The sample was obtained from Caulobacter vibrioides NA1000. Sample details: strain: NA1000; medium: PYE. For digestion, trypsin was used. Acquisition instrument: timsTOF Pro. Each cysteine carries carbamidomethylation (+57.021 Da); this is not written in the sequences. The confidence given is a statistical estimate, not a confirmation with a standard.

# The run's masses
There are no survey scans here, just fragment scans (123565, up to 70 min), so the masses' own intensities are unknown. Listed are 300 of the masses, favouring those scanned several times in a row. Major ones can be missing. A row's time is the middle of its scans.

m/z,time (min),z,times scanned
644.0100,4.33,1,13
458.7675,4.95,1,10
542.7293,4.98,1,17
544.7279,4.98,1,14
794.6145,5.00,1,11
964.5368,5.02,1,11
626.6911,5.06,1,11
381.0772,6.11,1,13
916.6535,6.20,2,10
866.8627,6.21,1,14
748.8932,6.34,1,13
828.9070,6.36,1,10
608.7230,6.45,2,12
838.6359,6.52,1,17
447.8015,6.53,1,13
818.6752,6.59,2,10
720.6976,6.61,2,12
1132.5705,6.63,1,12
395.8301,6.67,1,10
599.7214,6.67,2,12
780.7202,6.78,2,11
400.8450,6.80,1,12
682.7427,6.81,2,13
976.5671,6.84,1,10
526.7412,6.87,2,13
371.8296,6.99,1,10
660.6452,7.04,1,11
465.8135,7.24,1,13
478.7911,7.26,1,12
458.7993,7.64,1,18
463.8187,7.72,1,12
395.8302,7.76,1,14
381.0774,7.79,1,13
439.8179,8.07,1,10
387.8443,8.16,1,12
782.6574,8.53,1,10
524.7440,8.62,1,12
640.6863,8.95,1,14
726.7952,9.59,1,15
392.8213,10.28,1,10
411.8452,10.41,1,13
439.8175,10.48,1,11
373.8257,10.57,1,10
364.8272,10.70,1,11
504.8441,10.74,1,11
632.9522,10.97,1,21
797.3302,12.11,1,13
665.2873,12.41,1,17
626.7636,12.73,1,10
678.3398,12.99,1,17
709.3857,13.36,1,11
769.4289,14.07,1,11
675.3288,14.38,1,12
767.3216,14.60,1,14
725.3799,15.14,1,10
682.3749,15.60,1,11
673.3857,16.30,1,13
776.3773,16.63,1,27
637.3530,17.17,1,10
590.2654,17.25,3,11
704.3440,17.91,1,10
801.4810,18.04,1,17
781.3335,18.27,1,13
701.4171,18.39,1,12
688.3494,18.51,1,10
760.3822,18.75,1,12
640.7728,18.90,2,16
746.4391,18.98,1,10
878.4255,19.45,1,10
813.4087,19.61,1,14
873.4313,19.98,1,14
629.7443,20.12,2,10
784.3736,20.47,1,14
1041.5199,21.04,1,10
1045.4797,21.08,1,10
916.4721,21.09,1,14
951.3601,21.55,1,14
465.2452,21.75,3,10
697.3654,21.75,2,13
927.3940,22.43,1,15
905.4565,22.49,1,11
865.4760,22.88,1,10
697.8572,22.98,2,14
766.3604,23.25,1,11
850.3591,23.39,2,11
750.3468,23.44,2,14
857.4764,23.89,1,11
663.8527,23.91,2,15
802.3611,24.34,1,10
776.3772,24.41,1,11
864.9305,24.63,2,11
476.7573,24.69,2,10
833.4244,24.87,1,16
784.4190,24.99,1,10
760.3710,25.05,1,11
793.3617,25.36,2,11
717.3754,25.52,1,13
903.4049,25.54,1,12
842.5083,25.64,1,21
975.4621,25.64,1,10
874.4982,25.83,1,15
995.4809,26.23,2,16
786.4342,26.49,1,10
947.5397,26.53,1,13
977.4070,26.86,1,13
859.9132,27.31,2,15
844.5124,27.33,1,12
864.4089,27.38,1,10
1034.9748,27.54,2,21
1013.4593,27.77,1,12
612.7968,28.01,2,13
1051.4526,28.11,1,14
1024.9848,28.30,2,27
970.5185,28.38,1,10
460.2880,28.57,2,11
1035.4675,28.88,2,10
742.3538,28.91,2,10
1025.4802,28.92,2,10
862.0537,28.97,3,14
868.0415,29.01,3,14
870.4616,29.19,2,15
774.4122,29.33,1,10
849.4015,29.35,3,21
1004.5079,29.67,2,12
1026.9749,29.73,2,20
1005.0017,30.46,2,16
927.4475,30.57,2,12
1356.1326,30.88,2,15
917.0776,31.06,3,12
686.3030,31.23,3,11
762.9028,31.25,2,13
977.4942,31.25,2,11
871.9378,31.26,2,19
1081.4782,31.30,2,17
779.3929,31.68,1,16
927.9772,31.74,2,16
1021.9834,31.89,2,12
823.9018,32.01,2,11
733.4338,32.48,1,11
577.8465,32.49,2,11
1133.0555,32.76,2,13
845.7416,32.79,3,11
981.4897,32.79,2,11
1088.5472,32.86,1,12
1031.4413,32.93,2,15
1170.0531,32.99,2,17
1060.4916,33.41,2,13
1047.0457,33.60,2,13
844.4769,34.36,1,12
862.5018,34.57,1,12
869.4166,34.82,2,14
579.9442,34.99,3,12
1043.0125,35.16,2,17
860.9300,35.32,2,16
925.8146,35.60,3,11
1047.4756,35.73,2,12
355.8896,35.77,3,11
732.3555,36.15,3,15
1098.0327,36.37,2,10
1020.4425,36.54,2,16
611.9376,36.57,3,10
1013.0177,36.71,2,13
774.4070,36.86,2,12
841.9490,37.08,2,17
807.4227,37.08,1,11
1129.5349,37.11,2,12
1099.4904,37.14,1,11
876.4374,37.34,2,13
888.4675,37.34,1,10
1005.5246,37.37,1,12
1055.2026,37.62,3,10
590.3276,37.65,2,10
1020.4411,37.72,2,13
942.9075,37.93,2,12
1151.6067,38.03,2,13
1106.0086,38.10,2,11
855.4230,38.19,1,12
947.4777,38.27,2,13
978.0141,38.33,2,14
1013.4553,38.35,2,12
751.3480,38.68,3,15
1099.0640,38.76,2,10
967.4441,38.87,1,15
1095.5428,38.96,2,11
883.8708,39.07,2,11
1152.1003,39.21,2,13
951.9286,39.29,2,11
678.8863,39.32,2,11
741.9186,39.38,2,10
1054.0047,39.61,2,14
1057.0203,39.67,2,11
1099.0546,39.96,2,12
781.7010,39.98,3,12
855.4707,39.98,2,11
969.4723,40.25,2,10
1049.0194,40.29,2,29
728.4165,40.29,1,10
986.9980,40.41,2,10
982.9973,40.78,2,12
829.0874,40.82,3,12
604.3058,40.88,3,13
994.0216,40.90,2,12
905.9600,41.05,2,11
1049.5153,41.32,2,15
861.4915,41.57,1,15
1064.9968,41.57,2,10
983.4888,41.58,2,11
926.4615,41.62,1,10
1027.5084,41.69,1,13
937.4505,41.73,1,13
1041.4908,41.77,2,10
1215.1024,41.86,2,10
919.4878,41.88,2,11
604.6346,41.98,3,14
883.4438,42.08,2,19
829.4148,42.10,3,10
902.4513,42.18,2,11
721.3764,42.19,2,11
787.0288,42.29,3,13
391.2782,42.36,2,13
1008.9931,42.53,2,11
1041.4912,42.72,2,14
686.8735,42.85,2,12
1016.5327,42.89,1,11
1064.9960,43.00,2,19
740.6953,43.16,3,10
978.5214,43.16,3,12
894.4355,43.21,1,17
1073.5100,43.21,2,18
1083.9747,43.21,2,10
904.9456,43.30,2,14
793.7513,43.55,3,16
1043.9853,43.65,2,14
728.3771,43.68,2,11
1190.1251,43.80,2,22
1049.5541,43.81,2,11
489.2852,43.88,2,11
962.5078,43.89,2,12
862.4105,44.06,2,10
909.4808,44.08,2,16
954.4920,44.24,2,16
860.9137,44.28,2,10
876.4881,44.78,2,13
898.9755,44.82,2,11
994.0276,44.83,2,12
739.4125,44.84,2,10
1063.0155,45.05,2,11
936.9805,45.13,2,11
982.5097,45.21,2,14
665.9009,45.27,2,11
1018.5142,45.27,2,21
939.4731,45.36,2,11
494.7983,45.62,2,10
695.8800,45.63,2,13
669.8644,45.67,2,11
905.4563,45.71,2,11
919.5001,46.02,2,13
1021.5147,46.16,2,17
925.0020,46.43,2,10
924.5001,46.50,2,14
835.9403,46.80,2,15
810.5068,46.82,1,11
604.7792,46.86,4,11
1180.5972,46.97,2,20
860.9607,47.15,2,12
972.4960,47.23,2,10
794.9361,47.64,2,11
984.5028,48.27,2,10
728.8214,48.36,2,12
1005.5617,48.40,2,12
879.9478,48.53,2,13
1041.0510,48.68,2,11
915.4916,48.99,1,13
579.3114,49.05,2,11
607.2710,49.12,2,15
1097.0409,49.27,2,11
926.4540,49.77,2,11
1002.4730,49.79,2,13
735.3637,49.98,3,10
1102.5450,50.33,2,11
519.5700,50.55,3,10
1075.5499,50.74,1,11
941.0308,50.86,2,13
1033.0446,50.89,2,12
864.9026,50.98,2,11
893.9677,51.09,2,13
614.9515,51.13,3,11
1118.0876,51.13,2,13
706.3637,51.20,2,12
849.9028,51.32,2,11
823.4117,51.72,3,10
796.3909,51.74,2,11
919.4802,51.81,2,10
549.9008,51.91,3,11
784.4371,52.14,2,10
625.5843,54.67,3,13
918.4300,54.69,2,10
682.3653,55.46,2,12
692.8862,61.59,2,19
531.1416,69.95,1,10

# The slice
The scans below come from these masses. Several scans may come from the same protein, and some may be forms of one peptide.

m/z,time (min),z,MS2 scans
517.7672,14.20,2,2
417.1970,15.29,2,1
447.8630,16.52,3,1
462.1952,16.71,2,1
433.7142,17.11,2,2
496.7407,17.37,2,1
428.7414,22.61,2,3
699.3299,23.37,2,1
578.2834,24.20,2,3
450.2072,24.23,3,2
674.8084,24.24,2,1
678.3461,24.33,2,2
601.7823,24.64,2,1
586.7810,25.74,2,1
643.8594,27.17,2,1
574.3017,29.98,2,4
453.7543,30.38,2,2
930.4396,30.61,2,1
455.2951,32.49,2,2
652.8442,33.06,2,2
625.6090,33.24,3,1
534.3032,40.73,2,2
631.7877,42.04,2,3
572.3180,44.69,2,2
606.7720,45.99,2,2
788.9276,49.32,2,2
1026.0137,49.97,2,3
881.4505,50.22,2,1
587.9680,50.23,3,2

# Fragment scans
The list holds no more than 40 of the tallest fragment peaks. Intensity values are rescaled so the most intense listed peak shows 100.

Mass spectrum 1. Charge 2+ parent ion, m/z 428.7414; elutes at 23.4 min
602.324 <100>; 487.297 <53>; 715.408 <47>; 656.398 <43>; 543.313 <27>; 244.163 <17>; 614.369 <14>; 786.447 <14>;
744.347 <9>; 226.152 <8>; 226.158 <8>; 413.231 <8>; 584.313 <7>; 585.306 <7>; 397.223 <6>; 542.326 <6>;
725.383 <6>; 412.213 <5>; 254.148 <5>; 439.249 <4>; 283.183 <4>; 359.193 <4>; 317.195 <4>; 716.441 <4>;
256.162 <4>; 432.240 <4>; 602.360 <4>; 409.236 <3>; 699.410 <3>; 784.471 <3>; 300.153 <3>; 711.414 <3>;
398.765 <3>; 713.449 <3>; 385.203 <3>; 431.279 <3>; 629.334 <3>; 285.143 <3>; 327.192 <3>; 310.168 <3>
Ion assignments: y2 +PK (244.163), y3 +D (359.193), y5 +LA (543.313), y6 +L (656.398), y4-H2O (412.213), int. LAD (300.153)
Peptide call: AELLADPK, probability 95%
Source protein: Anthranilate synthase component 1 (trpE, A0A0H3C9J6)

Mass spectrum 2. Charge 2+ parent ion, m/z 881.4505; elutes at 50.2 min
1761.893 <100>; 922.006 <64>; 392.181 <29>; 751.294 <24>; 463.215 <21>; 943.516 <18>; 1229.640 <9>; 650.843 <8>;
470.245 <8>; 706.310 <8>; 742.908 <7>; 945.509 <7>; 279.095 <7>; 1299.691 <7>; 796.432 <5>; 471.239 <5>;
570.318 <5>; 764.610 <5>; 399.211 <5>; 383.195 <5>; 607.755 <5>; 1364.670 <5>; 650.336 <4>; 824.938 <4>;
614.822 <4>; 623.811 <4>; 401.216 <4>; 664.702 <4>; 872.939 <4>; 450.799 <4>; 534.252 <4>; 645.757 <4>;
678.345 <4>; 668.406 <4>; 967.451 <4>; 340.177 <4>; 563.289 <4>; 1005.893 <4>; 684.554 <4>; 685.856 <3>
Ion assignments: y3 +SHR (399.211), y4 +A (470.245), y7 +QVV (796.432), y8 +F (943.516), y11++ +GDI (614.822), y12 +A (1299.691), y12++ (650.336), y13++ +A (685.856), b2 +DY (279.095), b3 +I (392.181), b4 +A (463.215), b5 +A (534.252), b7 +GD (706.310), precursor-NH3++ (872.939), precursor (1761.893)
Peptide call: DYIAAGDIFQVVASHR, probability 99%
Source protein: Anthranilate synthase component 1 (trpE, A0A0H3C9J6)

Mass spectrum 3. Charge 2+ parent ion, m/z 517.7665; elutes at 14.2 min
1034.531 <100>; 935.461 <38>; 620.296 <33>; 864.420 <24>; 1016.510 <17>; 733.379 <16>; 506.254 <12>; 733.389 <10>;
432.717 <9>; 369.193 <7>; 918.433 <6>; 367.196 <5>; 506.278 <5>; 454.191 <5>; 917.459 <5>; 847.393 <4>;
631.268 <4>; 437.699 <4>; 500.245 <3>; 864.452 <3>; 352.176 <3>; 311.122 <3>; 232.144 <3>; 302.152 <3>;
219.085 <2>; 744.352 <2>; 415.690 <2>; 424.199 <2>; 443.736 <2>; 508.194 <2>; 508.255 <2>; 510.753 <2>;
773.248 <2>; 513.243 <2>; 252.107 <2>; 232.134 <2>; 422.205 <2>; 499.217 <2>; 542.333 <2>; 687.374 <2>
Ion assignments: y2 +GR (232.144), y3 +H (369.193), y4 +H (506.254), y5 +N (620.296), y6 +L (733.389), y6++ (367.196), y7 +M (864.420), y7++ (432.717), y8 +A (935.461), b3 +VAM (302.152), y3-NH3 (352.176), y7-NH3 (847.393), y7-NH3++ (424.199), y8-NH3 (918.433), b8-NH3++ (422.205), precursor (1034.531), int. NH (252.107)
Peptide call: VAMLNHHGR, probability 99%
Source protein: Anthranilate synthase component 1 (trpE, A0A0H3C9J6)

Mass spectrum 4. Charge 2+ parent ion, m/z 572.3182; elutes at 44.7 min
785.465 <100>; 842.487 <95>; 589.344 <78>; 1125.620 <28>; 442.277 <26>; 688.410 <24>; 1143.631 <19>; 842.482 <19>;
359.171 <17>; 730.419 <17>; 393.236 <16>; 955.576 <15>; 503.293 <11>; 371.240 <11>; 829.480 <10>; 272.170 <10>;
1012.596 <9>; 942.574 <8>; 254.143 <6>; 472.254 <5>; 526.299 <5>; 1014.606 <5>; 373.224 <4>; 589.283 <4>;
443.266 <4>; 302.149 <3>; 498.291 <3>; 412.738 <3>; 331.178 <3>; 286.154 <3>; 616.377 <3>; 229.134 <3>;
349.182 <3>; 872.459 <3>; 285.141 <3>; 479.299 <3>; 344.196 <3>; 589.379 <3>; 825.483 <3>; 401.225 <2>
Ion assignments: y2 +PR (272.170), y3 +V (371.240), y4 +A (442.277), y5 +F (589.344), y6 +V (688.410), y7 +P (785.465), y7++ (393.236), y8 +G (842.487), y9 +I (955.576), y10 +G (1012.596), b3 +MGI (302.149), b4 +G (359.171), b9 (872.459), y10-NH3++ (498.291), a4 (331.178), precursor (1143.631), int. PVF (344.196)
Peptide call: MGIGPVFAVPR, probability 99%
Source protein: acetyl-CoA C-acyltransferase (CCNA_03575, A0A0H3CFB3)

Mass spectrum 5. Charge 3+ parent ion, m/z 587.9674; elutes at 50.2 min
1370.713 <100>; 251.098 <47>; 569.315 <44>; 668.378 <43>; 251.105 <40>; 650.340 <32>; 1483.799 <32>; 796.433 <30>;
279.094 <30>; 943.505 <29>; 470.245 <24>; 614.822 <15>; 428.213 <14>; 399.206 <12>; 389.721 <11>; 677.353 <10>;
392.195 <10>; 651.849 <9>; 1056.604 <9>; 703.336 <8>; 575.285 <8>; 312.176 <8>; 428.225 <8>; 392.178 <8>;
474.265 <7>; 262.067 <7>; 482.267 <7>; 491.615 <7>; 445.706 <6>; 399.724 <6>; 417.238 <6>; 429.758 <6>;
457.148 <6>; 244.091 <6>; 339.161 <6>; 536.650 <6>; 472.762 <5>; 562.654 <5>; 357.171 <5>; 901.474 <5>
The same neutral mass as scan 2, at another charge and at about the same time. Recurring here: that scan's b2, b3, y3, y4, y7, y8, y11++ and y12++.
Ion assignments: y2 +HR (312.176), y3 +S (399.206), y4 +A (470.245), y5 +V (569.315), y6 +V (668.378), y7 +Q (796.433), y8 +F (943.505), y9 +I (1056.604), y11++ +GD (614.822), y12++ +A (650.340), y13 +A (1370.713), y14 +I (1483.799), b2 +DY (279.094), b3 +I (392.178), y7-H2O++ (389.721), y13-NH3++ (677.353), a2 (251.105), int. AGD (244.091)
Peptide call: DYIAAGDIFQVVASHR, probability 99%
Source protein: Anthranilate synthase component 1 (trpE, A0A0H3C9J6)

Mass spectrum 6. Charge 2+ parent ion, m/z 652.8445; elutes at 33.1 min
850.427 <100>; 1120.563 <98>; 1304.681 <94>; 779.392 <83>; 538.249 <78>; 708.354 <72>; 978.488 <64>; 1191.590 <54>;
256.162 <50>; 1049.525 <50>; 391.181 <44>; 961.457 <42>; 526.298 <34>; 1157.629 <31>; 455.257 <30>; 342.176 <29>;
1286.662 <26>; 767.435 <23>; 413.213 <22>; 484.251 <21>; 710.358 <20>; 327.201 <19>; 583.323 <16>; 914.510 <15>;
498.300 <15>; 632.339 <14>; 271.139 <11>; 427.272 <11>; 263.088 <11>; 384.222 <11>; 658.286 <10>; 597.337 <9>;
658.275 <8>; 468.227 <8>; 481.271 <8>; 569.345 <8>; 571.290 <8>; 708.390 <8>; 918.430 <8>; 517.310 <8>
Ion assignments: y2 +DE (263.088), y3 +K (391.181), y4 +F (538.249), y6 +GL (708.354), y7 +A (779.392), y8 +A (850.427), y9 +Q (978.488), y10 +A (1049.525), y11 +A (1120.563), y12 +A (1191.590), b3 +IAA (256.162), b4 +A (327.201), b5 +Q (455.257), b6 +A (526.298), b7 +A (597.337), b9 +GL (767.435), b10 +F (914.510), b12 +KD (1157.629), y9-NH3 (961.457), a6 (498.300), precursor (1304.681), int. AAQ (271.139), int. AAAQ (342.176)
Peptide call: IAAAQAAGLFKDE, probability 99%
Source protein: acetyl-CoA C-acyltransferase (CCNA_03575, A0A0H3CFB3)

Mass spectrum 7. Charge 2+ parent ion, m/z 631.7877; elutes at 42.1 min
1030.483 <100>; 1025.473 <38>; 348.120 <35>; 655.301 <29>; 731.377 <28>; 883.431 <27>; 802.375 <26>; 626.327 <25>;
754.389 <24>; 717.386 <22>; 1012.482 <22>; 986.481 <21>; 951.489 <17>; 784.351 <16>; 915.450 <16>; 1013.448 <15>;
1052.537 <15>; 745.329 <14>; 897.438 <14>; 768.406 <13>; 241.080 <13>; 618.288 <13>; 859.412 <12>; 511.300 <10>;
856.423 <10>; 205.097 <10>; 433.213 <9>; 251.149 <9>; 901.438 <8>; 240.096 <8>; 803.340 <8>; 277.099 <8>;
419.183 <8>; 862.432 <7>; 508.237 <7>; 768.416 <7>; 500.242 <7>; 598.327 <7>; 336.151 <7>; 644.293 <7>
Ion assignments: y2 +EE (277.099), y5 +HIQ (655.301), y6 +F (802.375), y7 +L (915.450), y8 +D (1030.483), b3 +TMD (348.120), b6 +LFH (745.329), b8 +IQ (986.481), y4-H2O (500.242), y6-H2O (784.351), y7-H2O (897.438), y8-H2O (1012.482), y8-NH3 (1013.448), a2 (205.097), int. HI (251.149), int. LFHI (511.300)
Peptide call: TMDLFHIQEE, probability 99%
Source protein: Threonine--tRNA ligase (thrS, B8GZS7)

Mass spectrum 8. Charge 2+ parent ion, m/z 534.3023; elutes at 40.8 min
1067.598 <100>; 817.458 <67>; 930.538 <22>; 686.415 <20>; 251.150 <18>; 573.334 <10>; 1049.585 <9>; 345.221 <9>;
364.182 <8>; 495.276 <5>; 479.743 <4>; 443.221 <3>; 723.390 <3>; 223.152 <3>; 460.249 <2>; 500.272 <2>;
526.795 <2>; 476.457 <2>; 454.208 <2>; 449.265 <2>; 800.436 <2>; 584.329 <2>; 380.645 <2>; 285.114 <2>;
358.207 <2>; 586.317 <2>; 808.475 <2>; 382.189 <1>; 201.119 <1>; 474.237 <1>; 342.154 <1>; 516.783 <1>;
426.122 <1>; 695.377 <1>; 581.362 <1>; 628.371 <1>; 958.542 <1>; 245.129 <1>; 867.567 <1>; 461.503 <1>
Ion assignments: y3 +LGR (345.221), y4 +D (460.249), y5 +L (573.334), y6 +L (686.415), y7 +M (817.458), y8 +L (930.538), b2 +HL (251.150), b3 +M (382.189), b4 +L (495.276), b6 +LD (723.390), y4-NH3 (443.221), y7-NH3 (800.436), b3-H2O (364.182), a2 (223.152), precursor (1067.598), int. LM (245.129)
Peptide call: HLMLLDLGR, probability 99%
Source protein: Anthranilate synthase component 1 (trpE, A0A0H3C9J6)

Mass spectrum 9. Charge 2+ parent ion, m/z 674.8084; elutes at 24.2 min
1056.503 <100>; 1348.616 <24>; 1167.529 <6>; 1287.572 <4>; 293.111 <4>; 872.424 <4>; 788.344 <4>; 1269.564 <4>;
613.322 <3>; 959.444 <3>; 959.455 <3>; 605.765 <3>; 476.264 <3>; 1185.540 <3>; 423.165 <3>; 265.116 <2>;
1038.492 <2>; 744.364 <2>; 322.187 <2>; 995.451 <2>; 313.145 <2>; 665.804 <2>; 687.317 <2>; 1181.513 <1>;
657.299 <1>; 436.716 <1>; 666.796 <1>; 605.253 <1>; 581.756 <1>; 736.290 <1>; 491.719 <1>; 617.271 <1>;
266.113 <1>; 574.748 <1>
Ion assignments: y4 (476.264), y5 +H (613.322), y6 +M (744.364), y8 +GA (872.424), y8++ (436.716), y9 +S (959.455), y10 +P (1056.503), y11 +E (1185.540), b2 +YE (293.111), b6 (605.253), b7 +M (736.290), y10-H2O (1038.492), y11-H2O (1167.529), a2 (265.116), precursor-H2O++ (665.804), precursor (1348.616)
Peptide call: YEPSGAMHGIMR, probability 99%
Source protein: Threonine--tRNA ligase (thrS, B8GZS7)

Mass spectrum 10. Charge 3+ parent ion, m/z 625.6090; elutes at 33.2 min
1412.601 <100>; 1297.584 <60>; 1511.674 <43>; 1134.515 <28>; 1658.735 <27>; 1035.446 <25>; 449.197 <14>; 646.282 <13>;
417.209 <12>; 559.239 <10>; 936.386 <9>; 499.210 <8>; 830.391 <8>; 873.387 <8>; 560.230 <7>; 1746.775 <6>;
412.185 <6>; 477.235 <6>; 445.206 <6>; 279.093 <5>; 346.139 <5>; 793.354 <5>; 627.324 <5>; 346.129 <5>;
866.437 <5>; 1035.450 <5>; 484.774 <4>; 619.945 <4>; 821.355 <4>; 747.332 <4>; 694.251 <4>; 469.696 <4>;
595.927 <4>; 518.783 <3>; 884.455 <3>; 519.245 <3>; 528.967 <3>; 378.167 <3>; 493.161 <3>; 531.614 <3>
Ion assignments: y3 +CNR (449.197), y6 +KDE (821.355), y7 +D (936.386), y8 +V (1035.450), y9 +V (1134.515), y11 +DY (1412.601), y12 +V (1511.674), y13 +F (1658.735), y14++ +S (873.387), b11 (1297.584), y12-H2O++ (747.332), b3-H2O (346.139), b4-H2O (445.206), b5-H2O (560.230), precursor-NH3+++ (619.945), int. VDY (378.167), int. VDYV (477.235)
Peptide call: ESFVDYVVDKDECNR, probability 99%
Source protein: acetyl-CoA C-acyltransferase (CCNA_03575, A0A0H3CFB3)

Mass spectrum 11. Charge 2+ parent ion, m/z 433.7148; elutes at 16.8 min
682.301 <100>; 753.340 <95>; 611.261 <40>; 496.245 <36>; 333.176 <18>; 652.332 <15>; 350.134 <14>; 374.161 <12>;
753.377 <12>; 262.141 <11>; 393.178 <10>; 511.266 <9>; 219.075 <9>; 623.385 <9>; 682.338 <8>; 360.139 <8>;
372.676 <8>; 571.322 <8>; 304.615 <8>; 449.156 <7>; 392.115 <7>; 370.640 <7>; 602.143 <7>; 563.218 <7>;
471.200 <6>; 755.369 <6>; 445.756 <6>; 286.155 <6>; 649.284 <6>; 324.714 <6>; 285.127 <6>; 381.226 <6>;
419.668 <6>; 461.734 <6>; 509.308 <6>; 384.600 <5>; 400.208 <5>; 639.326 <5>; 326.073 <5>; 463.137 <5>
Ion assignments: y2 +DK (262.141), y3 +A (333.176), y4 +Y (496.245), y5 +D (611.261), y6 +A (682.301), y7 +A (753.340), int. ADY (350.134)
Peptide call: LAADYADK, probability 99%
Source protein: Octaprenyl diphosphate synthase (CCNA_02198, A0A0H3C986)

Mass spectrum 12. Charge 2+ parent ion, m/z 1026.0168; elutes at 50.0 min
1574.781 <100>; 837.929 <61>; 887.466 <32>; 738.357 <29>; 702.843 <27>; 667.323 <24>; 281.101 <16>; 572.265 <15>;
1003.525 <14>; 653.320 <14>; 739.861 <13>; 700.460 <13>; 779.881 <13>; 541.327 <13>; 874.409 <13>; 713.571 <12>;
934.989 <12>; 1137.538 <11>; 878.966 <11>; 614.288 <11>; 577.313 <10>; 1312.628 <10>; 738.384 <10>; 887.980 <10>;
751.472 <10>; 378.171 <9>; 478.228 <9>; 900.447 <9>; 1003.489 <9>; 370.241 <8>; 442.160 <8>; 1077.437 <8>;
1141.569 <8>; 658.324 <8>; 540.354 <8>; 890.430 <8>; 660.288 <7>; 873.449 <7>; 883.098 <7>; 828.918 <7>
Ion assignments: y3 +VME (378.171), b9 (890.430), b10 +L (1003.525), b17 (1574.781), b7-NH3 (658.324)
Peptide call: FITAGNASQLSDGAAAVVVME, probability 60%
Source protein: acetyl-CoA C-acyltransferase (CCNA_03575, A0A0H3CFB3), if the peptide is right

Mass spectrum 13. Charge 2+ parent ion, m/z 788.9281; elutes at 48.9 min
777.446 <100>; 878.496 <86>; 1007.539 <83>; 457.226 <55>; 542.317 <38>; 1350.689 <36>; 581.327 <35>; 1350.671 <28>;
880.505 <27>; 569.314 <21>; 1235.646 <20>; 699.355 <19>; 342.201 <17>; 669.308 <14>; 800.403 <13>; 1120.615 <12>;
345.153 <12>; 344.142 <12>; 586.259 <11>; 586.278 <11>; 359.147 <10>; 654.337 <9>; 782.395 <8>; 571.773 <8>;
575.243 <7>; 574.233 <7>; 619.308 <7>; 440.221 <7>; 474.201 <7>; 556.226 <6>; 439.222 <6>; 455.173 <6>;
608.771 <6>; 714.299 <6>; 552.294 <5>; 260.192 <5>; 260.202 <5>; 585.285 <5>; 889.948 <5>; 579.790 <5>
Ion assignments: y2 +LK (260.192), y5 +SAY (581.327), y7 +PV (777.446), y8 +T (878.496), y9 +E (1007.539), y10 +L (1120.615), y11 +D (1235.646), y12 +D (1350.671), b3 +LID (342.201), b4 +D (457.226), b6 +LE (699.355), b7 +T (800.403), b4-H2O (439.222), b5-H2O (552.294), b7-H2O (782.395), int. IDD (344.142)
Peptide call: LIDDLETPVSAYLK, probability 99%
Source protein: Anthranilate synthase component 1 (trpE, A0A0H3C9J6)

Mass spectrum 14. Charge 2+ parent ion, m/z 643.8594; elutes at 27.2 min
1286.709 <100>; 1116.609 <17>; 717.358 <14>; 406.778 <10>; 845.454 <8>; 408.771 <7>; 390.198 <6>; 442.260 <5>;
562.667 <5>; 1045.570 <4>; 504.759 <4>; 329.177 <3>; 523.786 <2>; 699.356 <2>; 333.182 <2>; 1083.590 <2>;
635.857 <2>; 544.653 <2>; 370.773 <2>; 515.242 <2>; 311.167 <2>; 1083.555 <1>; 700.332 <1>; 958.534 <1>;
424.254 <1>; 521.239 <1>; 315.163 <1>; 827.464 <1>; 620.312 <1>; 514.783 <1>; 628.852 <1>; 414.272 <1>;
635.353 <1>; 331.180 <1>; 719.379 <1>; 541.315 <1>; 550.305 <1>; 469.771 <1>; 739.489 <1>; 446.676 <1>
Ion assignments: y3 +EGK (333.182), y4 +G (390.198), y5 +M (521.239), y6 +V (620.312), y7 +P (717.358), y8 +K (845.454), y9 +L (958.534), y10 +S (1045.570), y11 +A (1116.609), b4 (329.177), b5 +L (442.260), b11 (1083.590), y3-H2O (315.163), y7-H2O (699.356), y7-NH3 (700.332), y10-NH3++ (514.783), y11-NH3++ (550.305), b4-H2O (311.167), b5-H2O (424.254), a5 (414.272), precursor-NH3++ (635.353), precursor (1286.709)
Peptide call: GLASLKPVMGEGK, probability 99%
Source protein: acetyl-CoA C-acyltransferase (CCNA_03575, A0A0H3CFB3)

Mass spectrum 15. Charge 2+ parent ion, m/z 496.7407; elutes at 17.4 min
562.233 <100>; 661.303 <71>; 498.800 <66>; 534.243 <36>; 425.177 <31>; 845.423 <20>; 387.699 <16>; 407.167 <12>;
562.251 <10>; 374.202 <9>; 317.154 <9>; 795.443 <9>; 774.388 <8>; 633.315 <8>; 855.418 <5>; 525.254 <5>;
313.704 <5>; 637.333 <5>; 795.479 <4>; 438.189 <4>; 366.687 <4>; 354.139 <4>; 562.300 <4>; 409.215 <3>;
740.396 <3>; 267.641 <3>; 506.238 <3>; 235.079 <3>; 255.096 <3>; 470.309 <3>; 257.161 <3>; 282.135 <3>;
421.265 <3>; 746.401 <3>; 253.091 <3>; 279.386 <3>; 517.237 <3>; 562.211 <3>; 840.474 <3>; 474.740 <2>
Ion assignments: y7 (740.396), y8 +D (855.418), b2 +HD (253.091), b3 +T (354.139), b4 +A (425.177), b5 +H (562.233), b6 +V (661.303), b7 +L (774.388), b7++ (387.699), b8 +A (845.423), b2-H2O (235.079), b4-H2O (407.167), a5 (534.243)
Peptide call: HDTAHVLAE, probability 99%
Source protein: Threonine--tRNA ligase (thrS, B8GZS7)

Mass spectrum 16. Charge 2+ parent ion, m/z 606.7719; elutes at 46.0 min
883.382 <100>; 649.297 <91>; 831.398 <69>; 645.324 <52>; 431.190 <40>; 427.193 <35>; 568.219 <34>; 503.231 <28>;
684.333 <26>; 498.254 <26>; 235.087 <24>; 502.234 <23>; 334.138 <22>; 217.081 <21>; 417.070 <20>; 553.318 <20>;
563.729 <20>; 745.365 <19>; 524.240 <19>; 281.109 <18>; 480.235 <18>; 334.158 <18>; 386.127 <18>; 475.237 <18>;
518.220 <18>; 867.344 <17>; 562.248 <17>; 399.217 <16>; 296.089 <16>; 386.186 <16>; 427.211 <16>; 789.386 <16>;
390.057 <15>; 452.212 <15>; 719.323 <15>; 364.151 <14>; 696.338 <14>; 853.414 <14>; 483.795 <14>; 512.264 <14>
Ion assignments: y5 (568.219), y8 +PAF (883.382), b4 (427.211), b5 +A (498.254), b6 +F (645.324), b8 +DA (831.398), y2-H2O (217.081), y3-H2O (364.151), int. AFD (334.138), int. PAFD (431.190), int. PAFDAF (649.297)
Peptide call: SLEPAFDAFSE, probability 98%
Source protein: Anthranilate synthase component 1 (trpE, A0A0H3C9J6)

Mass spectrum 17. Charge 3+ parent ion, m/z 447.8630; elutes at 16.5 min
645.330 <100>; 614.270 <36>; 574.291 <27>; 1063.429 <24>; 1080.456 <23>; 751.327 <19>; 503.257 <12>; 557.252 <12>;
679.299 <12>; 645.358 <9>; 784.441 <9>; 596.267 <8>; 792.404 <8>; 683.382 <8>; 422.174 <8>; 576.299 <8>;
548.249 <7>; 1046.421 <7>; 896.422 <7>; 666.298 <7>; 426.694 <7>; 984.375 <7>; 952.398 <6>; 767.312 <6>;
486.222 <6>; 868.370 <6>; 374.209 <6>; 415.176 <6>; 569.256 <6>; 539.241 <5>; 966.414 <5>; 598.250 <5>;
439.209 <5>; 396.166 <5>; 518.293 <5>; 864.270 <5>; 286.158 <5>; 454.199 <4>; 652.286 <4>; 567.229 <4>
Ion assignments: y4 (415.176), y5 +A (486.222), y6 +A (557.252), y7 +G (614.270), y8 +H (751.327), y9++ +T (426.694), y10 +N (966.414), y11 +N (1080.456), y11-NH3 (1063.429), b8-H2O (767.312)
Peptide call: GGFNNTHGAAMAGH, probability 99%
Source protein: acetyl-CoA C-acyltransferase (CCNA_03575, A0A0H3CFB3)

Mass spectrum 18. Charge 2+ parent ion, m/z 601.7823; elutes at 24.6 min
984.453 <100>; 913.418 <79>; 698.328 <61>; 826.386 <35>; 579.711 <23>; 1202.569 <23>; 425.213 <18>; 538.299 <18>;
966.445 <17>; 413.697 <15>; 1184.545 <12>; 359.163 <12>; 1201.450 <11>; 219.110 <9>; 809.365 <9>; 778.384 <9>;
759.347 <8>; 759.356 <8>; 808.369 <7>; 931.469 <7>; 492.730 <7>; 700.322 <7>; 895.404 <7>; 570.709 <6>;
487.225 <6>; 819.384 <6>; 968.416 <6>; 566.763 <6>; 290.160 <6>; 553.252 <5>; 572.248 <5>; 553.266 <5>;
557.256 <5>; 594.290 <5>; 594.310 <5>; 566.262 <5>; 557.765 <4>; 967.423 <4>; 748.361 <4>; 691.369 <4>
Ion assignments: y3 +YSR (425.213), y4 +L (538.299), y5 +C (698.328), y6 +Q (826.386), y6++ (413.697), y7 +S (913.418), y8 +A (984.453), y8++ (492.730), y9++ +F (566.262), b2 +AF (219.110), y6-H2O (808.369), y6-NH3 (809.365), y7-H2O (895.404), y8-H2O (966.445), y8-NH3 (967.423), y9-H2O++ (557.256), b5-H2O (487.225), y9++ 13C (566.763)
Peptide call: AFASQCLYSR, probability 99%
Source protein: acetyl-CoA C-acyltransferase (CCNA_03575, A0A0H3CFB3)

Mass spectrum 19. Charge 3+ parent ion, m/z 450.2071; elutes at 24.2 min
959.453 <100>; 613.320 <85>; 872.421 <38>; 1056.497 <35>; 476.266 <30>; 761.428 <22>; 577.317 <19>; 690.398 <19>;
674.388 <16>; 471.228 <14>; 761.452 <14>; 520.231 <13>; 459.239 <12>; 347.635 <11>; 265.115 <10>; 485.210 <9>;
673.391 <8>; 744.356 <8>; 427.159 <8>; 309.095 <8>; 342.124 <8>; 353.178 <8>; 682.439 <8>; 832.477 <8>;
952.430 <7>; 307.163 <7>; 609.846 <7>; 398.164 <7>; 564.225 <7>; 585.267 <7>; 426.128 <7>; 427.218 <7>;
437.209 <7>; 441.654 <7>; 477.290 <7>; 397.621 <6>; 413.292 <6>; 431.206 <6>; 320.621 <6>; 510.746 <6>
The same neutral mass as scan 9, in a different charge state and at about the same time. The peaks in common include scan 9's y4, y5, y6, y8, y9 and y10.
Ion assignments: y4 (476.266), y5 +H (613.320), y5++ (307.163), y6 +M (744.356), y8 +GA (872.421), y9 +S (959.453), y10 +P (1056.497), y4-NH3 (459.239), y9-H2O++ (471.228), y10-NH3++ (520.231), a2 (265.115)
Peptide call: YEPSGAMHGIMR, probability 99%
Source protein: Threonine--tRNA ligase (thrS, B8GZS7)

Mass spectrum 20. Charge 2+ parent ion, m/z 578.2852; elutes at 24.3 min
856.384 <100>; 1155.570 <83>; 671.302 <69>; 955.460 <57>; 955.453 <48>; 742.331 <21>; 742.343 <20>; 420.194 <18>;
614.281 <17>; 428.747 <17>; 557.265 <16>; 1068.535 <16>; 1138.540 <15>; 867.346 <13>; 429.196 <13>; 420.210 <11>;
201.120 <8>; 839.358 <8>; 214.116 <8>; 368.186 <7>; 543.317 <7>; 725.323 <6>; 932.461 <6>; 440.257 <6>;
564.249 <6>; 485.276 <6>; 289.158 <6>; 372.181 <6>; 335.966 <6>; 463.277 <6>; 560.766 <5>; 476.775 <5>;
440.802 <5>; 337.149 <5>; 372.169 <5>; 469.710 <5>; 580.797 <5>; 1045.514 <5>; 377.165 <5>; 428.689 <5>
Ion assignments: y2 +NR (289.158), y3 +M (420.210), y4 +H (557.265), y5 +G (614.281), y6 +G (671.302), y7 +A (742.343), y8 +N (856.384), y8++ (428.689), y9 +V (955.453), y10 +L (1068.535), b2 +SL (201.120), b5 +VNA (485.276), y7-NH3 (725.323), y8-NH3 (839.358), y9-NH3++ (469.710), precursor (1155.570), int. VN (214.116)
Peptide call: SLVNAGGHMNR, probability 99%
Source protein: acetyl-CoA C-acyltransferase (CCNA_03575, A0A0H3CFB3)

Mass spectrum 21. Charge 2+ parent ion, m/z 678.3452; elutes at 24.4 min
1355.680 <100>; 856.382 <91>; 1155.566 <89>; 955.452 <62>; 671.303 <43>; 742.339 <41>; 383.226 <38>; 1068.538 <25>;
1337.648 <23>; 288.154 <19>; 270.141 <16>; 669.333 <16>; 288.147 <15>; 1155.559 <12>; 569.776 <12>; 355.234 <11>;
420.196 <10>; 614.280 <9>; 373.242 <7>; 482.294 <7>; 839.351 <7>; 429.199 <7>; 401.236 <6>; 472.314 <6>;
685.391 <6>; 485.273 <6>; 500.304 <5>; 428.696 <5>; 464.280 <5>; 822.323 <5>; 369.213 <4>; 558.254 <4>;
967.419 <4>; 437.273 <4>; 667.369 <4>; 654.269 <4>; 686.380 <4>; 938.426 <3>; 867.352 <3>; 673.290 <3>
Compared with scan 20, the neutral mass is about 200.12 Da heavier. Recurring here: scan 20's y5, y6, y7, y8, y8++, y9 and y10. Shifted by that mass: scan 20's b2 to 401.236 (b4 here), b5 to 685.391 (b7 here).
Ion assignments: y3 +MNR (420.196), y5 +GH (614.280), y6 +G (671.303), y7 +A (742.339), y8 +N (856.382), y8++ (428.696), y9 +V (955.452), y10 +L (1068.538), y11 +S (1155.566), b3 +SIS (288.154), b4 +L (401.236), b5 +V (500.304), b7 +NA (685.391), y6-NH3 (654.269), y8-NH3 (839.351), y9-NH3 (938.426), y11-NH3++ (569.776), b3-H2O (270.141), b4-H2O (383.226), b5-H2O (482.294), b7-H2O (667.369), a4 (373.242), a5 (472.314), precursor-H2O++ (669.333), precursor (1355.680)
Peptide call: SISLVNAGGHMNR, probability 99%
Source protein: acetyl-CoA C-acyltransferase (CCNA_03575, A0A0H3CFB3)

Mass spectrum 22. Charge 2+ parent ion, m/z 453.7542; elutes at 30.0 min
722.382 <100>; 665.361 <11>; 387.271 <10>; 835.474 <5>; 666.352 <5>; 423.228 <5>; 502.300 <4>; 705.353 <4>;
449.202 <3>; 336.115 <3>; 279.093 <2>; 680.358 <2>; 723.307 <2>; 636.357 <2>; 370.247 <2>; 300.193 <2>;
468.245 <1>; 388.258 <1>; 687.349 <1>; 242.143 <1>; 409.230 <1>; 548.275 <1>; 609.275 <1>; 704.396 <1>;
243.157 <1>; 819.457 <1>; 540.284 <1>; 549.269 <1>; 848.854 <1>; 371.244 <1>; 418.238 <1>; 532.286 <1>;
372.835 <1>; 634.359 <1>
Ion assignments: y3 +LVR (387.271), y4 +D (502.300), y5 +Y (665.361), y6 +G (722.382), y7 +L (835.474), y7++ (418.238), y3-NH3 (370.247), y6-NH3 (705.353), y7-H2O++ (409.230), int. LGYD (449.202)
Peptide call: ALGYDLVR, probability 99%
Source protein: Anthranilate synthase component 1 (trpE, A0A0H3C9J6)

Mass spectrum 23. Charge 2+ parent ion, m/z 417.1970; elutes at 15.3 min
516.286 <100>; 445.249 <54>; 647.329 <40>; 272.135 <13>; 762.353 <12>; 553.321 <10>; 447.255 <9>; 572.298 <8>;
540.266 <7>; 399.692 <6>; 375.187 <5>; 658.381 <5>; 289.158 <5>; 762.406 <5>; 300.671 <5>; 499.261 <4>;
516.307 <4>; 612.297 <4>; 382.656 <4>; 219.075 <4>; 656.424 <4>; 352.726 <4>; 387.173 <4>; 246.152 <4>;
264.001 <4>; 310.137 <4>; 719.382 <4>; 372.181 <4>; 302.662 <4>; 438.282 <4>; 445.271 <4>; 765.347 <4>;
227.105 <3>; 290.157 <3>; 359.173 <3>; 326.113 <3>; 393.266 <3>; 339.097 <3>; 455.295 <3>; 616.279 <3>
Ion assignments: y2 +NR (289.158), y4 +GV (445.249), y5 +A (516.286), y6 +M (647.329), y7 +D (762.353), y2-NH3 (272.135), y5-NH3 (499.261), int. MAGV (359.173)
Peptide call: ADMAGVNR, probability 99%
Source protein: Octaprenyl diphosphate synthase (CCNA_02198, A0A0H3C986)

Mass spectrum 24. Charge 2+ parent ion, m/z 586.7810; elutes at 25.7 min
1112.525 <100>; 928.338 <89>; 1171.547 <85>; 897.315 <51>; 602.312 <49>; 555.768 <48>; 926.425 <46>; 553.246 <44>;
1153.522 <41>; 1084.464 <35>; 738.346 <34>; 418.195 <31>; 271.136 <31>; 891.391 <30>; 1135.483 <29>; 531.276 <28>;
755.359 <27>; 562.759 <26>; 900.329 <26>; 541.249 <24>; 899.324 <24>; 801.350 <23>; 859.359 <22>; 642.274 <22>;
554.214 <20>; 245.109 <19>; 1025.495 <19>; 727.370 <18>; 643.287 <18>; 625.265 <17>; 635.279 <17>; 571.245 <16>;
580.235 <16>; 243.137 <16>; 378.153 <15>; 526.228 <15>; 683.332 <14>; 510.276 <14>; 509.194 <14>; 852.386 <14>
Ion assignments: y5 (418.195), y6 +I (531.276), y7 +A (602.312), b6 (571.245), b7 +A (642.274), b8 +I (755.359), b11 +GGG (926.425), b12 +V (1025.495), b6-NH3 (554.214), b7-NH3 (625.265), b8-NH3 (738.346), b10-NH3 (852.386), a8 (727.370), int. GGGV (271.136)
Peptide call: NDGANVAIGGGVE, probability 85%
Source protein: acetyl-CoA C-acyltransferase (CCNA_03575, A0A0H3CFB3)

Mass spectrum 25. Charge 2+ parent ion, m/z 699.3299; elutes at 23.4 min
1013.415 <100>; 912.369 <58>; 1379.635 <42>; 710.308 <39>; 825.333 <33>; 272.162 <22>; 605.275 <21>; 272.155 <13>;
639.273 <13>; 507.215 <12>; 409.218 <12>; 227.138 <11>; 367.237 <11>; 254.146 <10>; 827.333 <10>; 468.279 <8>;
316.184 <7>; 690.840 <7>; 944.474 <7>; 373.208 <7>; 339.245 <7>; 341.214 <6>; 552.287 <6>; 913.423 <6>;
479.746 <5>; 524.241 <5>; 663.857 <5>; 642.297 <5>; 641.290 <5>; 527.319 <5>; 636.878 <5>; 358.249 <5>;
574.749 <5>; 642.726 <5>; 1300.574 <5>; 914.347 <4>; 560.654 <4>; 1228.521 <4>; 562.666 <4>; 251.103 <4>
Ion assignments: y3 +YAR (409.218), y4 +D (524.241), y5 +D (639.273), y6 +A (710.308), y7 +D (825.333), y8 +S (912.369), y9 +T (1013.415), y9++ (507.215), b3 +VAT (272.162), y11-H2O++ (605.275), y12-NH3++ (641.290), b3-H2O (254.146), b4-H2O (367.237), b5-H2O (468.279), int. TIT (316.184)
Peptide call: VATITSDADDYAR, probability 99%
Source protein: Threonine--tRNA ligase (thrS, B8GZS7)

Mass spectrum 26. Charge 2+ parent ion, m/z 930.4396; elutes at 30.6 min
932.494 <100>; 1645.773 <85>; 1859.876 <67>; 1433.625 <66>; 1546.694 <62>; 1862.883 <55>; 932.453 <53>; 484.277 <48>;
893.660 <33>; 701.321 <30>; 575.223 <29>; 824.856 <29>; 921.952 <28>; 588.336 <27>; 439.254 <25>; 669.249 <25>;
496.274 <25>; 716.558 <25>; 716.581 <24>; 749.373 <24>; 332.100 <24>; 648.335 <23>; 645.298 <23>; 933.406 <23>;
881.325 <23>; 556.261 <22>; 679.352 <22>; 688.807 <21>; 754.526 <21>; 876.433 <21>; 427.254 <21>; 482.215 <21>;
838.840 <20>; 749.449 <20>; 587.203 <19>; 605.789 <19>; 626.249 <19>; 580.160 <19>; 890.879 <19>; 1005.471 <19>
Ion assignments: y9 (876.433), y10 +E (1005.471), y14++ (688.807), y15 +G (1433.625), y16 +L (1546.694), y17 +V (1645.773), b4 (427.254), b5 +G (484.277), b7 +CG (701.321), precursor (1859.876), int. GCGG (332.100)
Peptide call: DVVLGCGGPEGATGMNVAR, probability 90%
Source protein: acetyl-CoA C-acyltransferase (CCNA_03575, A0A0H3CFB3)

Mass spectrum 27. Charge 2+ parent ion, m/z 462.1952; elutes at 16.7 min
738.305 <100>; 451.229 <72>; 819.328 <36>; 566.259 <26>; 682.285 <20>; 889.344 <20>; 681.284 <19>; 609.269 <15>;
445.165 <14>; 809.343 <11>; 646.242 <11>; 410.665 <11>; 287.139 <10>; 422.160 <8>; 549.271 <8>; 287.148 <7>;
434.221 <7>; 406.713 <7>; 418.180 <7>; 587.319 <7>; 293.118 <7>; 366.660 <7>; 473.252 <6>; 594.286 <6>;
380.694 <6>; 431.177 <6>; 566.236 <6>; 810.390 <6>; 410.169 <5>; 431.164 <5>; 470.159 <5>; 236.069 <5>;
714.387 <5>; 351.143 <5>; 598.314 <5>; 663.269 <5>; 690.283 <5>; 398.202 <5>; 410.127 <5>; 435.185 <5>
Ion assignments: y3 +FRE (451.229), y4 +D (566.259), y5 +D (681.284), y6 +G (738.305), y7 +A (809.343), y2-NH3 (287.139), y5-H2O (663.269)
Peptide call: NAGDDFRE, probability 99%
Source protein: Octaprenyl diphosphate synthase (CCNA_02198, A0A0H3C986)

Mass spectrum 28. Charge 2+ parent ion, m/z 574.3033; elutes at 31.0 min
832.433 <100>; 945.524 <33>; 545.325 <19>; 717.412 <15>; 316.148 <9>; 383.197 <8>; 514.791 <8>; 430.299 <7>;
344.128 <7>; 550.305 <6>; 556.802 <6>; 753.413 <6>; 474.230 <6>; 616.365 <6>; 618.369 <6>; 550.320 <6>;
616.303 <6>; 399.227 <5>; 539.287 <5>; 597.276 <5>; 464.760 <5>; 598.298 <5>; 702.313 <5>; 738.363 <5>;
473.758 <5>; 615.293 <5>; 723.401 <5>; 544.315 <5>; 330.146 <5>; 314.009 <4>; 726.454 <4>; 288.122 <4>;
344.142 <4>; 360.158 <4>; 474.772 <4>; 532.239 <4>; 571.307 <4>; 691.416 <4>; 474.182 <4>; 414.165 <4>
Ion assignments: y4 (430.299), y5 +D (545.325), y6 +A (616.365), y7 +T (717.412), y8 +D (832.433), y9 +I (945.524), b5 (532.239), int. MID (360.158)
Peptide call: AMIDTADIVAK, probability 99%
Source protein: acetyl-CoA C-acyltransferase (CCNA_03575, A0A0H3CFB3)

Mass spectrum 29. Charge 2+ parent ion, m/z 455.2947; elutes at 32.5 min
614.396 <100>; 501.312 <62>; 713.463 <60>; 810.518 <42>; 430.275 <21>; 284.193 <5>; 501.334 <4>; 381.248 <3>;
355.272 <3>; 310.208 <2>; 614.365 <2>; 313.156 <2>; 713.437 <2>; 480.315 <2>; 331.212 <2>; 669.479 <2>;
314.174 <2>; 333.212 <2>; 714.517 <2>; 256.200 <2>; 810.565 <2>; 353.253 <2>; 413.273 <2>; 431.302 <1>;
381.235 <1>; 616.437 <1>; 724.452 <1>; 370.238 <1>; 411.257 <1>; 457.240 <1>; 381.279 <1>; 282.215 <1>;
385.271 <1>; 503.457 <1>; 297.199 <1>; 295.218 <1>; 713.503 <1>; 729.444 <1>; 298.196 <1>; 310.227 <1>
Ion assignments: y4 (430.275), y5 +A (501.312), y6 +I (614.396), y7 +V (713.463), y8 +P (810.518), b5 (480.315), int. VIA (284.193), int. PVIA (381.248)
Peptide call: VPVIAVVGR, probability 99%
Source protein: Threonine--tRNA ligase (thrS, B8GZS7)

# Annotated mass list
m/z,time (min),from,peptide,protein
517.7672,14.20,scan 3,VAMLNHHGR,trpE
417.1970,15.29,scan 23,ADMAGVNR,Octaprenyl diphosphate synthase (A0A0H3C986)
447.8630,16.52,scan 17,GGFNNTHGAAMAGH,acetyl-CoA C-acyltransferase (A0A0H3CFB3)
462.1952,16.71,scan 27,NAGDDFRE,Octaprenyl diphosphate synthase (A0A0H3C986)
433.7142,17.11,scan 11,LAADYADK,Octaprenyl diphosphate synthase (A0A0H3C986)
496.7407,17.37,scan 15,HDTAHVLAE,thrS
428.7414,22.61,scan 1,AELLADPK,trpE
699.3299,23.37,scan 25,VATITSDADDYAR,thrS
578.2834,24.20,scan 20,SLVNAGGHMNR,acetyl-CoA C-acyltransferase (A0A0H3CFB3)
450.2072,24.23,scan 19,YEPSGAMHGIMR,thrS
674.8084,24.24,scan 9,YEPSGAMHGIMR,thrS
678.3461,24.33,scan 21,SISLVNAGGHMNR,acetyl-CoA C-acyltransferase (A0A0H3CFB3)
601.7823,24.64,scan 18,AFASQCLYSR,acetyl-CoA C-acyltransferase (A0A0H3CFB3)
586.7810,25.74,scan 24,NDGANVAIGGGVE,acetyl-CoA C-acyltransferase (A0A0H3CFB3)
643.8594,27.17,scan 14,GLASLKPVMGEGK,acetyl-CoA C-acyltransferase (A0A0H3CFB3)
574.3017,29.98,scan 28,AMIDTADIVAK,acetyl-CoA C-acyltransferase (A0A0H3CFB3)
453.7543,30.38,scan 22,ALGYDLVR,trpE
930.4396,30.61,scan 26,DVVLGCGGPEGATGMNVAR,acetyl-CoA C-acyltransferase (A0A0H3CFB3)
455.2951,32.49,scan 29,VPVIAVVGR,thrS
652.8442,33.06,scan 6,IAAAQAAGLFKDE,acetyl-CoA C-acyltransferase (A0A0H3CFB3)
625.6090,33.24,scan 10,ESFVDYVVDKDECNR,acetyl-CoA C-acyltransferase (A0A0H3CFB3)
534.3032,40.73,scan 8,HLMLLDLGR,trpE
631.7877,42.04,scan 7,TMDLFHIQEE,thrS
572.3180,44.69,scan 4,MGIGPVFAVPR,acetyl-CoA C-acyltransferase (A0A0H3CFB3)
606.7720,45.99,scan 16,SLEPAFDAFSE,trpE
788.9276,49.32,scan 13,LIDDLETPVSAYLK,trpE
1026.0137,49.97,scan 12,FITAGNASQLSDGAAAVVVME (uncertain),"acetyl-CoA C-acyltransferase (A0A0H3CFB3), if the peptide is right"
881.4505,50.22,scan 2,DYIAAGDIFQVVASHR,trpE
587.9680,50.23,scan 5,DYIAAGDIFQVVASHR,trpE

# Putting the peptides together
- Scans 1, 2, 3, 5, 8, 13, 16 and 22: 7 peptides of Anthranilate synthase component 1 (trpE, A0A0H3C9J6). These scans cover residues 2-12, 26-39, 129-136, 240-255, 329-336, 341-349 and 355-363 of its 513 residues.
- Scans 4, 6, 10, 14, 17, 18, 20, 21, 24, 26 and 28: 11 peptides of acetyl-CoA C-acyltransferase (CCNA_03575, A0A0H3CFB3). These scans cover residues 20-33, 51-69, 106-131, 149-159, 179-191, 209-223, 230-242, 291-301 and 321-330 of its 395 residues. Scan 12 may belong here too.
- Scans 7, 9, 15, 19, 25 and 29: 5 peptides of Threonine--tRNA ligase (thrS, B8GZS7). These scans cover residues 78-86, 255-264, 370-381, 550-562 and 596-604 of its 655 residues.
- Scans 11, 23 and 27: 3 peptides of Octaprenyl diphosphate synthase (CCNA_02198, A0A0H3C986). These scans cover residues 24-31, 238-245 and 300-307 of its 336 residues.